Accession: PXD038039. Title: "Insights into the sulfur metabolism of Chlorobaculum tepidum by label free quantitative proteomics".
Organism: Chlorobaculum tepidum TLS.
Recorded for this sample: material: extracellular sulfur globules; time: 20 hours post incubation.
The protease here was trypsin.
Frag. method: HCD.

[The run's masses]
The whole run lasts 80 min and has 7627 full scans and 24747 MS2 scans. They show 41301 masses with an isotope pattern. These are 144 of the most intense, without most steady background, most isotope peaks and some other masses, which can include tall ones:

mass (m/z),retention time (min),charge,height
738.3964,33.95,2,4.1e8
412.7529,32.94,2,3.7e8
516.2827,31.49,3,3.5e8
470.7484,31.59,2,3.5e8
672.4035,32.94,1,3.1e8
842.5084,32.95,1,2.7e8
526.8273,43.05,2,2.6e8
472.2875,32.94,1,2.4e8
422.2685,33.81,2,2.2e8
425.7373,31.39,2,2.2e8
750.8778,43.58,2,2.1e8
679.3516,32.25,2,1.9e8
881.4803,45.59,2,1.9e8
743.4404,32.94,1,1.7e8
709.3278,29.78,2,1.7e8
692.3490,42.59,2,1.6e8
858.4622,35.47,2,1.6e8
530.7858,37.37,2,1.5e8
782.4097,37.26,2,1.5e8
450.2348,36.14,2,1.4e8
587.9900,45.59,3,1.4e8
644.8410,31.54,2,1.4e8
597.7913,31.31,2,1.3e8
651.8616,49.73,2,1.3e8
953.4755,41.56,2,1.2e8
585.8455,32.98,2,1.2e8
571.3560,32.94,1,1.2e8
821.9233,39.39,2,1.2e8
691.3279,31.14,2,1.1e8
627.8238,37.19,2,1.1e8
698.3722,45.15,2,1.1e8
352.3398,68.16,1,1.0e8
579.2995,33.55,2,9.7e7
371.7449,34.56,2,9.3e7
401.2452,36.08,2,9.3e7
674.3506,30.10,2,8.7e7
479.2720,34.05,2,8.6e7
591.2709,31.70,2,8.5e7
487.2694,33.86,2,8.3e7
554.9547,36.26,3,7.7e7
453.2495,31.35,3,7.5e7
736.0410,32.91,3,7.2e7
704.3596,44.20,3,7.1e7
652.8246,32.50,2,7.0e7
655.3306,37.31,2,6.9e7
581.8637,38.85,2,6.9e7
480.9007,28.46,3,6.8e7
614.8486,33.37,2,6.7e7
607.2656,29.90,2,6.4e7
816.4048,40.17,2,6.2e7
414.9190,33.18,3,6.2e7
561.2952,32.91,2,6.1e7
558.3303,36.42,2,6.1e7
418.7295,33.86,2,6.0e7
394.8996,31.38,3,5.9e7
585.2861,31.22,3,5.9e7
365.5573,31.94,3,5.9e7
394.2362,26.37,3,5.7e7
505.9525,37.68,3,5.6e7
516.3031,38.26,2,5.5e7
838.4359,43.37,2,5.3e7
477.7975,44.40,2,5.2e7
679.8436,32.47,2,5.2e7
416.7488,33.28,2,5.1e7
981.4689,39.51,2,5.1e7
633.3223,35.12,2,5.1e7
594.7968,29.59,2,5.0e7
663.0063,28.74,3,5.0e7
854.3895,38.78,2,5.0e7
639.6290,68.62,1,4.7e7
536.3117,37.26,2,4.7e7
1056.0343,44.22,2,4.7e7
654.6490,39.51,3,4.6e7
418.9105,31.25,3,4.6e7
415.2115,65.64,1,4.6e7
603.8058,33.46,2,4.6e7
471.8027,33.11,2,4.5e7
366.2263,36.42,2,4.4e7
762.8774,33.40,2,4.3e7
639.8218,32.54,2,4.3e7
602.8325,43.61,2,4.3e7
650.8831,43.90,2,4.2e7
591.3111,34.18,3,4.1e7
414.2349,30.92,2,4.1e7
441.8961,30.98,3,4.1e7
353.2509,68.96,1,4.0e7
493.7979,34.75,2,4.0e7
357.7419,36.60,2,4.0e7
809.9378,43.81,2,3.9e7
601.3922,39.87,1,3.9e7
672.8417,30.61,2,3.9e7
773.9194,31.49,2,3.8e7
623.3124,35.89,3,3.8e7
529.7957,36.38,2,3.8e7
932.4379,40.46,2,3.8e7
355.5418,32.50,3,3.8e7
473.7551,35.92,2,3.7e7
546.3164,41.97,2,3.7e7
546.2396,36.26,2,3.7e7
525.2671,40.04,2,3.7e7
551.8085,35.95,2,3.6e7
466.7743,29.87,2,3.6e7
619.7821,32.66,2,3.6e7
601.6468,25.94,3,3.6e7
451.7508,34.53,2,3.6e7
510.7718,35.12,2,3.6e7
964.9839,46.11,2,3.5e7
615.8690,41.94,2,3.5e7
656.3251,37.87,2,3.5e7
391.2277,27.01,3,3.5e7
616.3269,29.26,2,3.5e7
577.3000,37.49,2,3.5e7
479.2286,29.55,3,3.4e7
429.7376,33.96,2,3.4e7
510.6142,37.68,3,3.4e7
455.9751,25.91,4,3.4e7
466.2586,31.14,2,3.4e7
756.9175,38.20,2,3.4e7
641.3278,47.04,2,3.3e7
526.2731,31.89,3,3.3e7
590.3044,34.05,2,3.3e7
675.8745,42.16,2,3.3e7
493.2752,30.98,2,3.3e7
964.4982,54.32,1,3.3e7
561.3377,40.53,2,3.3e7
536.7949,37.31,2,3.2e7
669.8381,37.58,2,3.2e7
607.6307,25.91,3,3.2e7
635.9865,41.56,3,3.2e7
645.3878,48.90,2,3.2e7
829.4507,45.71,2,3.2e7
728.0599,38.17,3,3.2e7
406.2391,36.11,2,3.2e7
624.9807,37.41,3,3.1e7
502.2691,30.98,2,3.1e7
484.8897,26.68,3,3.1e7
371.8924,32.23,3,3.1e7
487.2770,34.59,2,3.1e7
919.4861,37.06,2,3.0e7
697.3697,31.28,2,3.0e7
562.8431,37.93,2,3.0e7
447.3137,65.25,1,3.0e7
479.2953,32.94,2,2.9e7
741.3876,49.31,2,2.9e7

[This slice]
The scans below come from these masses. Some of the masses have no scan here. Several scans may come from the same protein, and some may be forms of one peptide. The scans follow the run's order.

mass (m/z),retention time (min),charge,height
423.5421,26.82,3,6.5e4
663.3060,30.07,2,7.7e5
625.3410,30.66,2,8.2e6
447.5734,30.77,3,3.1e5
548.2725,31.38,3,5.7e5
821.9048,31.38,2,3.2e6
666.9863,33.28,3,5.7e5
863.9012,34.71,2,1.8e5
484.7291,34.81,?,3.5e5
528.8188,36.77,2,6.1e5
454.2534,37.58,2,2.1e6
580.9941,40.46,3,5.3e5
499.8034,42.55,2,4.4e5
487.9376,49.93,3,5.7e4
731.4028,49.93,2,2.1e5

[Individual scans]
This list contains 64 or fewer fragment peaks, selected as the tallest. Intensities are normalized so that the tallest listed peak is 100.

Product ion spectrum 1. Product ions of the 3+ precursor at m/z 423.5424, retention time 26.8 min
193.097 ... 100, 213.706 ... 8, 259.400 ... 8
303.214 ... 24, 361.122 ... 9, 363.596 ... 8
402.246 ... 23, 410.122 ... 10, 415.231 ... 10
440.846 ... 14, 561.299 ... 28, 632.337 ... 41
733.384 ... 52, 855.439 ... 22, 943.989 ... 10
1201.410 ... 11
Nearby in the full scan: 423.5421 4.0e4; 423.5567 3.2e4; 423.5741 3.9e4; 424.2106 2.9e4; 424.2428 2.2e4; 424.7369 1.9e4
Hits:
1. GYDSLTAEEKR [high]
From: Membrane protein, putative (CT2221, Q8KAE2)
Fragment matches: 303.214 y2; 561.299 y4; 632.337 y5; 733.384 y6; 415.231 y3-NH3; 193.097 a2

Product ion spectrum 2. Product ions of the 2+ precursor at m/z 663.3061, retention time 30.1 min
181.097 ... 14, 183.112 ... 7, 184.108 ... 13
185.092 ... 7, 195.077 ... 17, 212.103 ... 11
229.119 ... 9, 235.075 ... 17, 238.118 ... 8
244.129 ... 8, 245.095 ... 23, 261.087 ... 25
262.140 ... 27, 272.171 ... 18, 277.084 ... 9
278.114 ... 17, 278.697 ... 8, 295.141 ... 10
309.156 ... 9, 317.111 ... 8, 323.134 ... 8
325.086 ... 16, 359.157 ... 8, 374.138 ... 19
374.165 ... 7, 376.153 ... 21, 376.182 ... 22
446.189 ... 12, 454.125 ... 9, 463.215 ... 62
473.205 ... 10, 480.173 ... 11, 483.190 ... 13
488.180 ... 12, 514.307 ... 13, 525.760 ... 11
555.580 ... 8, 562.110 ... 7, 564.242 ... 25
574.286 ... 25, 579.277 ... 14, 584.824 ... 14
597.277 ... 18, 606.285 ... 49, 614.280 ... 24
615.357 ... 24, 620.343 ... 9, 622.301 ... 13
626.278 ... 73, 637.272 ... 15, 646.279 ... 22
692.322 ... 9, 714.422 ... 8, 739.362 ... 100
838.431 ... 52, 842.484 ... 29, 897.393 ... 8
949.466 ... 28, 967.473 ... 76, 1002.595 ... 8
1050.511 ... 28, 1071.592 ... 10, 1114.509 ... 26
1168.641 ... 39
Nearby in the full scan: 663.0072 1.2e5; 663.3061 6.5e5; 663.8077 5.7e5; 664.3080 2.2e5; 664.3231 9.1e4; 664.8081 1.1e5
Hits:
1. NPM[Oxidation]EVLYSNDK [very high]
From: arsenite-transporting ATPase (CT1939, Q8KB52)
Fragment matches: 262.140 y2; 376.182 y3; 463.215 y4; 626.278 y5; 739.362 y6; 838.431 y7; 967.473 y8; 1114.509 y9; 606.285 y10++; 212.103 b2; 488.180 b4; 244.129 y2-H2O; 359.157 y3-NH3; 446.189 y4-NH3; 949.466 y8-H2O; 1050.511 y9-CH4SO; 574.286 y10-CH4SO++; 597.277 y10-H2O++; 195.077 b2-NH3; 295.141 b3-CH4SO; 184.108 a2; 229.119 int(EV); 245.095 int(PM[Oxidation]); 277.084 int(M[Oxidation]E); 317.111 int(SND); 374.138 int(PM[Oxidation]E); 376.153 int(M[Oxidation]EV); 473.205 int(PM[Oxidation]EV); 480.173 int(YSND)
Apparently also in the isolation window: M[Oxidation]SSLGQGAAPASAGAVTGGKPR (3+), giving 235.075 b2; 272.171 y2; 514.307 y5; 615.357 y6; 714.422 y7; 842.484 y9; 1071.592 y12; 1168.641 y13

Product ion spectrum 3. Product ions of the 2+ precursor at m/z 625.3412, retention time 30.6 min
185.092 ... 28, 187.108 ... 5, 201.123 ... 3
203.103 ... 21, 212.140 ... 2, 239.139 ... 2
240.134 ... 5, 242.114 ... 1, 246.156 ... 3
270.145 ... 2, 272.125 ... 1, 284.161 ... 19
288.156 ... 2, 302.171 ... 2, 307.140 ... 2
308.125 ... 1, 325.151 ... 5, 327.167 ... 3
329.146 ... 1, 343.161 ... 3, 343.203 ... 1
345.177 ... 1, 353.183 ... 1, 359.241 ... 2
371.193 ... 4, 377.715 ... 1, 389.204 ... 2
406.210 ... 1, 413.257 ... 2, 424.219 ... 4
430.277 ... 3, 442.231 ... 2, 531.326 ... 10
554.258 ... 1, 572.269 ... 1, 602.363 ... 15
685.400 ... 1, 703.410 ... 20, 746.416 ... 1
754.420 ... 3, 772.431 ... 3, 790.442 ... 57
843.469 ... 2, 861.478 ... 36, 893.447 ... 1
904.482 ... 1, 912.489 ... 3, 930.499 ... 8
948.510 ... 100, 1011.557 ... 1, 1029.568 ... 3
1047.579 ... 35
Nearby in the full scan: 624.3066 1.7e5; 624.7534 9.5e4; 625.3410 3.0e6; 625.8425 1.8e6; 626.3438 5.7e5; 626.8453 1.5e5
Hits:
1. TTVSASTATAIAR [very high]
From: arsenite-transporting ATPase (CT1939, Q8KB52)
Fragment matches: 246.156 y2; 359.241 y3; 430.277 y4; 531.326 y5; 602.363 y6; 703.410 y7; 790.442 y8; 861.478 y9; 948.510 y10; 1047.579 y11; 203.103 b2; 302.171 b3; 389.204 b4; 685.400 y7-H2O; 343.203 y7-H2O++; 772.431 y8-H2O; 843.469 y9-H2O; 930.499 y10-H2O; 1029.568 y11-H2O; 185.092 b2-H2O; 284.161 b3-H2O; 371.193 b4-H2O; 442.231 b5-H2O; 187.108 int(VS); 201.123 int(TV); 270.145 int(TVS-H2O); 288.156 int(TVS); 345.177 int(VSAS)

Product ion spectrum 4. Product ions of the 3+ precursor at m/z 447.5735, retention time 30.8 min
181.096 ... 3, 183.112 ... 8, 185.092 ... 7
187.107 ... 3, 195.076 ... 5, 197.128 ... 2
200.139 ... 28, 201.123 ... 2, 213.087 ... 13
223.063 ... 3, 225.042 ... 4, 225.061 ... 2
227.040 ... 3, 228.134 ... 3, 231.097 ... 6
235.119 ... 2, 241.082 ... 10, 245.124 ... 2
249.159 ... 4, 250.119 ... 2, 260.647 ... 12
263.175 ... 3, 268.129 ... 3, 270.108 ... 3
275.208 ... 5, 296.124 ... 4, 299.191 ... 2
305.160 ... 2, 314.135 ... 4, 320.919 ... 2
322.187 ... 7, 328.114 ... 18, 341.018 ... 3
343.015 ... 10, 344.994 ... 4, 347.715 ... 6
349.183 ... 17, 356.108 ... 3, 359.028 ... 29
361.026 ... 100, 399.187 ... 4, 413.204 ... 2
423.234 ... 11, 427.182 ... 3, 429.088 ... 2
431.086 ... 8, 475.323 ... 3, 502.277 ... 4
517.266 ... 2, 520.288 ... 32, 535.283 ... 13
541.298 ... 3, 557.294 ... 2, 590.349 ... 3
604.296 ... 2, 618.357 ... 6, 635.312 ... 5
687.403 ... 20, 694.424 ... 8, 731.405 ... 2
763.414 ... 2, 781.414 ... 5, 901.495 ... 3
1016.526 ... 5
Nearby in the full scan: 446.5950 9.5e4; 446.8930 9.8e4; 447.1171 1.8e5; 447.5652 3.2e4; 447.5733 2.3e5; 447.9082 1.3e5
Hits:
1. NLPDDVPDTVKK [high]
From: tRNA-2-methylthio-N(6)-dimethylallyladenosine synthase (miaB, Q8KB05)
Fragment matches: 275.208 y2; 475.323 y4; 590.349 y5; 687.403 y6; 901.495 y8; 1016.526 y9; 557.294 y10++; 228.134 b2; 200.139 a2

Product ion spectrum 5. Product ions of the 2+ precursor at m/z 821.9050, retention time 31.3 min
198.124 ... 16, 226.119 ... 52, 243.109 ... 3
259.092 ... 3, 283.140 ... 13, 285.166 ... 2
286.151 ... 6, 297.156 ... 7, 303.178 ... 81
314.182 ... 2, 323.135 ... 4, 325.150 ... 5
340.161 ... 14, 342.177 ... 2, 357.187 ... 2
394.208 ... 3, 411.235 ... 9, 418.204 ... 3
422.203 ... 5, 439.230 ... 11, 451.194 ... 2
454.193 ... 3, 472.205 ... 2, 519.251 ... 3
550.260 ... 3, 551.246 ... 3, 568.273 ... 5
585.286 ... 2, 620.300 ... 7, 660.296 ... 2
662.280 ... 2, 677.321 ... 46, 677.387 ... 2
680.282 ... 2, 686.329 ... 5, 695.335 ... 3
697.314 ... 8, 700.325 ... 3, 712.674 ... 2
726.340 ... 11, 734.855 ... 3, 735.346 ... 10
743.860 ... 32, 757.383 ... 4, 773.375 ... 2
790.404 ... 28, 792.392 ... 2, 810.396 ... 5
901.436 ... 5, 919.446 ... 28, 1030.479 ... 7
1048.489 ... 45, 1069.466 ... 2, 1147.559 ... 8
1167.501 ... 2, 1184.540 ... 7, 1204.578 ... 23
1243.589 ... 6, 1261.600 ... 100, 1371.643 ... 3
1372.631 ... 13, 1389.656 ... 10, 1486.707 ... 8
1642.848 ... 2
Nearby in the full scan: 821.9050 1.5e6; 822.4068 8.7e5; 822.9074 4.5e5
Hits:
1. GVPQGGVEEIGTTDQR [very high]
From: DNA gyrase subunit B (gyrB, Q8KAA3)
Fragment matches: 303.178 y2; 418.204 y3; 519.251 y4; 620.300 y5; 677.321 y6; 790.404 y7; 919.446 y8; 1048.489 y9; 1147.559 y10; 1204.578 y11; 1261.600 y12; 1389.656 y13; 695.335 y13++; 1486.707 y14; 743.860 y14++; 439.230 b5; 285.166 y2-H2O; 286.151 y2-NH3; 660.296 y6-NH3; 773.375 y7-NH3; 901.436 y8-H2O; 1030.479 y9-H2O; 1243.589 y12-H2O; 1371.643 y13-H2O; 1372.631 y13-NH3; 686.329 y13-H2O++; 734.855 y14-H2O++; 735.346 y14-NH3++; 422.203 b5-NH3; 411.235 a5; 198.124 int(PQ-CO); 226.119 int(PQ); 243.109 int(QGG); 259.092 int(EE); 283.140 int(PQG); 340.161 int(PQGG); 342.177 int(QGGV); 568.273 int(PQGGVE)

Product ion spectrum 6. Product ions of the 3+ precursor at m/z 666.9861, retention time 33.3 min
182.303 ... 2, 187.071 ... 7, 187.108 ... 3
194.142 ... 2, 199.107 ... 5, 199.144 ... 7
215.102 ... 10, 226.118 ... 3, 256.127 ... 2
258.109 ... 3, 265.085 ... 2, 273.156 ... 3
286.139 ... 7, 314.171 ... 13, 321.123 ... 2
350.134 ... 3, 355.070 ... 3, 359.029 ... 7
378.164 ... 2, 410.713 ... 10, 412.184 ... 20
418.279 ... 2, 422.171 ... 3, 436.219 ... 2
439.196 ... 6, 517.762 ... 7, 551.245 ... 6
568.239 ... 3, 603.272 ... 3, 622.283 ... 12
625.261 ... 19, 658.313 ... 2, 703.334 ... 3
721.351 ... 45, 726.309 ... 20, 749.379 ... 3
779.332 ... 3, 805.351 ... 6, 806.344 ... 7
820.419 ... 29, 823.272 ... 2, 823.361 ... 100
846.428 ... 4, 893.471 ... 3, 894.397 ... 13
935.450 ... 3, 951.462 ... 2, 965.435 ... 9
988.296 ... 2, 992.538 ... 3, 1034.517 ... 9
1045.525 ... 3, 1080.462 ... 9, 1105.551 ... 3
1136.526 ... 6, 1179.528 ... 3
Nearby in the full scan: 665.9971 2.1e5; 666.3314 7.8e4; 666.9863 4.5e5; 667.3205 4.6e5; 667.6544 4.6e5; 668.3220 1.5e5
Hits:
1. SGKYDAVVVDAAPTGETM[Dioxidation]R [high]
From: arsenite-transporting ATPase (CT1939, Q8KB52)
Fragment matches: 439.196 y3; 568.239 y4; 625.261 y5; 726.309 y6; 823.361 y7; 412.184 y7++; 894.397 y8; 965.435 y9; 1080.462 y10; 1179.528 y11; 273.156 b3; 436.219 b4; 551.245 b5; 622.283 b6; 721.351 b7; 820.419 b8; 410.713 b8++; 1034.517 b10; 517.762 b10++; 1105.551 b11; 321.123 y2-NH3; 422.171 y3-NH3; 805.351 y7-H2O; 256.127 b3-NH3; 703.334 b7-H2O; 187.071 int(DA); 187.108 int(VD-CO); 199.107 int(PT); 199.144 int(VV); 215.102 int(VD); 258.109 int(DAA); 265.085 int(TM[Dioxidation]); 286.139 int(DAV); 314.171 int(VVD); 350.134 int(YDA)

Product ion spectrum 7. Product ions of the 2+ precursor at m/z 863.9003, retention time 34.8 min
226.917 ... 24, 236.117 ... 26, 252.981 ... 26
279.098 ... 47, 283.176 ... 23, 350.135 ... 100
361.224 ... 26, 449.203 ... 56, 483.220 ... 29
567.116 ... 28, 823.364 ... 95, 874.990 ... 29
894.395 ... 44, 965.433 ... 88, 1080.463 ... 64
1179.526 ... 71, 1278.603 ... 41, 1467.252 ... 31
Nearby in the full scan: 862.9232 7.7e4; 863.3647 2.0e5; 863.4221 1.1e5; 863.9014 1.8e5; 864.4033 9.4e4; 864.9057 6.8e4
Compared with scan 6, the neutral mass is about 272.15 Da lighter. The peaks in common include that scan's y7, y8, y9, y10 and y11. Moved by the same mass: scan 6's b5 to 279.098 (b2 here), b6 to 350.135 (b3 here), b7 to 449.203 (b4 here).
Hits:
1. YDAVVVDAAPTGETM[Dioxidation]R [moderate]
From: arsenite-transporting ATPase (CT1939, Q8KB52), if the peptide is right
Fragment matches: 823.364 y7; 894.395 y8; 965.433 y9; 483.220 y9++; 1080.463 y10; 1179.526 y11; 1278.603 y12; 279.098 b2; 350.135 b3; 449.203 b4

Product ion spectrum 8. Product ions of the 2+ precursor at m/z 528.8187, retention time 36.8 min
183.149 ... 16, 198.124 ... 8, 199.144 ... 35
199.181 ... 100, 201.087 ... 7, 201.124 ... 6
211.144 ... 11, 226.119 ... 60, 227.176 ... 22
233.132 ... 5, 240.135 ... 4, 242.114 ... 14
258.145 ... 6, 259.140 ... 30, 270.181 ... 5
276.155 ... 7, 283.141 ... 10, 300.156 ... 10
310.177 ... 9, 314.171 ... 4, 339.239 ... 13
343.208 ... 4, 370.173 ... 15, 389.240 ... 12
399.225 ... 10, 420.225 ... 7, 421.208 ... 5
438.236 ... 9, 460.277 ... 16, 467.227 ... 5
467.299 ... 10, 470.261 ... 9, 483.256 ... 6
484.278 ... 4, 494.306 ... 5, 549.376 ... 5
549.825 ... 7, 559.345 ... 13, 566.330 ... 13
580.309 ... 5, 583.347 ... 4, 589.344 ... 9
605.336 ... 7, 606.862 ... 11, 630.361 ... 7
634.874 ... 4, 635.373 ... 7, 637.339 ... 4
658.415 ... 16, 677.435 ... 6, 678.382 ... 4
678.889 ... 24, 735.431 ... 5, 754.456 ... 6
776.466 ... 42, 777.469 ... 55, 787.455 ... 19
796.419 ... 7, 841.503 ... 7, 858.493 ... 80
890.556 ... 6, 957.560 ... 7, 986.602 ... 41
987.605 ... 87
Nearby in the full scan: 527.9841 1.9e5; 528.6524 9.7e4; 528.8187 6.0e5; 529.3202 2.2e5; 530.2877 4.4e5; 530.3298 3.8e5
Hits:
1. VVAEVVALEK [very high]
From: tRNA-2-methylthio-N(6)-dimethylallyladenosine synthase (miaB, Q8KB05)
Fragment matches: 276.155 y2; 389.240 y3; 460.277 y4; 559.345 y5; 658.415 y6; 787.455 y7; 858.493 y8; 957.560 y9; 199.144 b2; 270.181 b3; 399.225 b4; 258.145 y2-H2O; 300.156 int(VAE); 314.171 int(ALE)
Apparently also in the isolation window: IISGPQPLPLKQYK (3+), giving 227.176 b2; 310.177 y2; 438.236 y3; 566.330 y4; 776.466 y6; 986.602 y8

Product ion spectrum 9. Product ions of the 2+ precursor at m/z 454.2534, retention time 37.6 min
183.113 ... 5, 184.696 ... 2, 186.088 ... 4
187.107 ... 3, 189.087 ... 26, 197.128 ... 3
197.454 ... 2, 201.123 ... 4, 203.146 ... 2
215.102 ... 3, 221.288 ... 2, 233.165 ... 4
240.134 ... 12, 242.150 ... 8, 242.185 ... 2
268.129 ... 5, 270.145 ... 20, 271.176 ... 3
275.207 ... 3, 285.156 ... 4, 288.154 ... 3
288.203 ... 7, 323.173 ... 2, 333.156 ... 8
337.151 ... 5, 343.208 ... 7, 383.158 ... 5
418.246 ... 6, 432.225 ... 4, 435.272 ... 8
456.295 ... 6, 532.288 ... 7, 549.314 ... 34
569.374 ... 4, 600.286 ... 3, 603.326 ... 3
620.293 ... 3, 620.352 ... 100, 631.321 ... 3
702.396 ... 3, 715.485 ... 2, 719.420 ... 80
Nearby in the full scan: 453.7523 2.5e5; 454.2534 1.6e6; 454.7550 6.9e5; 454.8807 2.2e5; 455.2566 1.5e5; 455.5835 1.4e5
Hits:
1. STVANFLR [very high]
From: Partitioning protein, ParB family (CT1851, Q8KBD7)
Fragment matches: 288.203 y2; 435.272 y3; 549.314 y4; 620.352 y5; 719.420 y6; 189.087 b2; 288.154 b3; 271.176 y2-NH3; 418.246 y3-NH3; 532.288 y4-NH3; 603.326 y5-NH3; 702.396 y6-NH3; 270.145 b3-H2O; 183.113 int(TV-H2O); 186.088 int(AN); 201.123 int(TV); 285.156 int(VAN); 333.156 int(ANF); 432.225 int(VANF)

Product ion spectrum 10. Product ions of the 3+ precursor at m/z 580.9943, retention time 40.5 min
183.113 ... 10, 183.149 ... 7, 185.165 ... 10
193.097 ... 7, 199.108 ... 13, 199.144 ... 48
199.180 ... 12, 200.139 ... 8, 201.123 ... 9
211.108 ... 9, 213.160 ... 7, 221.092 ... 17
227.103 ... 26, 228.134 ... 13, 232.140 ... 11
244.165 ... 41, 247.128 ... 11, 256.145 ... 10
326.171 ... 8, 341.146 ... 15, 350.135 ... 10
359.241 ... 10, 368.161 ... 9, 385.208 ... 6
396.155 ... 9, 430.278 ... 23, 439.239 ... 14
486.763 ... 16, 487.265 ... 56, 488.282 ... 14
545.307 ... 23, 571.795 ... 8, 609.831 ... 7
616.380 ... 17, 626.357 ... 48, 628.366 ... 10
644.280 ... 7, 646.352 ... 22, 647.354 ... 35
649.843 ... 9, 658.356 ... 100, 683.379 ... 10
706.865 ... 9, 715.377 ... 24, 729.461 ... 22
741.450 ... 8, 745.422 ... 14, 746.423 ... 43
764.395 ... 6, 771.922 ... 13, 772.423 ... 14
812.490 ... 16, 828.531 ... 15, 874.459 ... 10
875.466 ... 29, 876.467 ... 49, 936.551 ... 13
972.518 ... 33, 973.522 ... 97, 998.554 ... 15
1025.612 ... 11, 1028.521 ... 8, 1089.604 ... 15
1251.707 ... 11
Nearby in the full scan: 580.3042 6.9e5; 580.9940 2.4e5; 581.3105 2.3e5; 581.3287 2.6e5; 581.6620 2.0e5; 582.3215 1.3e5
Hits:
1. VVLNPENM[Oxidation]VIKEALR [very high]
From: arsenite-transporting ATPase (CT1939, Q8KB52)
Fragment matches: 359.241 y3; 488.282 y4; 616.380 y5; 729.461 y6; 828.531 y7; 1089.604 y9; 545.307 y9++; 609.831 y10++; 658.356 y11++; 715.377 y12++; 771.922 y13++; 199.144 b2; 1025.612 y9-CH4SO; 1251.707 y11-CH4SO; 626.357 y11-CH4SO++; 649.843 y11-NH3++; 683.379 y12-CH4SO++; 706.865 y12-NH3++; 341.146 int(NPE); 772.423 y13++ iso1

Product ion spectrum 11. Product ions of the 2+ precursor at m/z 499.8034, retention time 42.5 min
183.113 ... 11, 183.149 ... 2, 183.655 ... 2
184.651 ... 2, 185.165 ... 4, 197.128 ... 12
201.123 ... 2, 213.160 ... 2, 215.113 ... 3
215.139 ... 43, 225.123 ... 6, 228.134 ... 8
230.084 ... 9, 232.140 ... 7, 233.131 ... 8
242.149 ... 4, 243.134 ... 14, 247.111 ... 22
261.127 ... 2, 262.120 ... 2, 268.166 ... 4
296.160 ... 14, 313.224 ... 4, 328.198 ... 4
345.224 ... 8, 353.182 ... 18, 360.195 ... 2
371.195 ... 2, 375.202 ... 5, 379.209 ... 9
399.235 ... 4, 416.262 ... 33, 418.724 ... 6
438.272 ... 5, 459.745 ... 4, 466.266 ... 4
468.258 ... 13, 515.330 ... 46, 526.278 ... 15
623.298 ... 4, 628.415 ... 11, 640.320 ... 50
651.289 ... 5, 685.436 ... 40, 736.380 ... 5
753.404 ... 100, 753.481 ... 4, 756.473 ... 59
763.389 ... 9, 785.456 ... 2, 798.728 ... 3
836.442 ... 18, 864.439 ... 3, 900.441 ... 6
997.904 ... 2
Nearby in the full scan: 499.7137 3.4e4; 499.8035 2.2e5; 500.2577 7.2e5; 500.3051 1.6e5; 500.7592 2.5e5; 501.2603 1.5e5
Hits:
1. ELAGLVAGLR [very high]
From: tRNA-2-methylthio-N(6)-dimethylallyladenosine synthase (miaB, Q8KB05)
Fragment matches: 345.224 y3; 416.262 y4; 515.330 y5; 628.415 y6; 685.436 y7; 756.473 y8; 243.134 b2; 371.195 b4; 328.198 y3-NH3; 399.235 y4-NH3; 225.123 b2-H2O; 296.160 b3-H2O; 353.182 b4-H2O; 466.266 b5-H2O; 215.139 a2; 185.165 int(LV-CO); 213.160 int(LV); 228.134 int(VAG); 242.149 int(LAG)
Apparently also in the isolation window: VM[Oxidation]INFFGR (2+), giving 232.140 y2; 247.111 b2; 360.195 b3; 379.209 y3; 526.278 y4; 640.320 y5; 753.404 y6; 900.441 y7

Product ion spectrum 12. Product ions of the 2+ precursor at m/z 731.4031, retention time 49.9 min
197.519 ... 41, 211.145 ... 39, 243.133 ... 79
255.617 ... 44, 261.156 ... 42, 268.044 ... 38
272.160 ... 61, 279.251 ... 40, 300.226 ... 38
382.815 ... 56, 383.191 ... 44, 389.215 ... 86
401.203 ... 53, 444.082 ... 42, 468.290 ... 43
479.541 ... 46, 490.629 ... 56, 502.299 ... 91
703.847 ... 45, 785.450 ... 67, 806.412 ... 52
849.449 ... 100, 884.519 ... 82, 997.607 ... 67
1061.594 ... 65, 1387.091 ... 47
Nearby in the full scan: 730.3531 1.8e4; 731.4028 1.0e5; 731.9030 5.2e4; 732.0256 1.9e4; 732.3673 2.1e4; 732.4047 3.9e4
Hits:
1. SALELVM[Oxidation]TVIGAGGK [high]
From: DNA gyrase subunit B (gyrB, Q8KAA3)
Fragment matches: 261.156 y3; 389.215 y5; 502.299 y6; 849.449 y9; 1061.594 y11; 272.160 b3; 401.203 b4; 785.450 y9-CH4SO; 884.519 y10-CH4SO; 997.607 y11-CH4SO; 383.191 b4-H2O

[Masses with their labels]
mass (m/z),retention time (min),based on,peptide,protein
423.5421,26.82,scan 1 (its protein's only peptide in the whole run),GYDSLTAEEKR,"Membrane protein, putative (Q8KAE2) (rests on one peptide)"
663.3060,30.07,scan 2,NPM[Oxidation]EVLYSNDK,arsenite-transporting ATPase (Q8KB52)
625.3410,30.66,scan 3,TTVSASTATAIAR,arsenite-transporting ATPase (Q8KB52)
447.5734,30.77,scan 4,NLPDDVPDTVKK,miaB
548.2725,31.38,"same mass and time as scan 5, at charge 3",GVPQGGVEEIGTTDQR,gyrB
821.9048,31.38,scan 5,GVPQGGVEEIGTTDQR,gyrB
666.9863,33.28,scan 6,SGKYDAVVVDAAPTGETM[Dioxidation]R,arsenite-transporting ATPase (Q8KB52)
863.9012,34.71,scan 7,YDAVVVDAAPTGETM[Dioxidation]R (uncertain),"arsenite-transporting ATPase (Q8KB52), if the peptide is right"
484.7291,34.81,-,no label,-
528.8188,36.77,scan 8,VVAEVVALEK,miaB
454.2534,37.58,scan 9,STVANFLR,"Partitioning protein, ParB family (Q8KBD7)"
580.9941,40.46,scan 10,VVLNPENM[Oxidation]VIKEALR,arsenite-transporting ATPase (Q8KB52)
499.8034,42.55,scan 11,ELAGLVAGLR,miaB
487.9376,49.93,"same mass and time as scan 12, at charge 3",SALELVM[Oxidation]TVIGAGGK,gyrB
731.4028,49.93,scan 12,SALELVM[Oxidation]TVIGAGGK,gyrB

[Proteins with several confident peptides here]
- Scans 2, 3, 6 and 10: 4 peptides of arsenite-transporting ATPase (CT1939, Q8KB52). These scans cover residues 15-27, 122-140, 207-221 and 302-312 of its 384 residues. Scan 7 may belong here too.
- Scans 4, 8 and 11: 3 peptides of tRNA-2-methylthio-N(6)-dimethylallyladenosine synthase (miaB, Q8KB05). These scans cover residues 116-125, 187-196 and 352-363 of its 444 residues.
- Scans 5 and 12: 2 peptides of DNA gyrase subunit B (gyrB, Q8KAA3). These scans cover residues 99-113 and 158-173 of its 647 residues.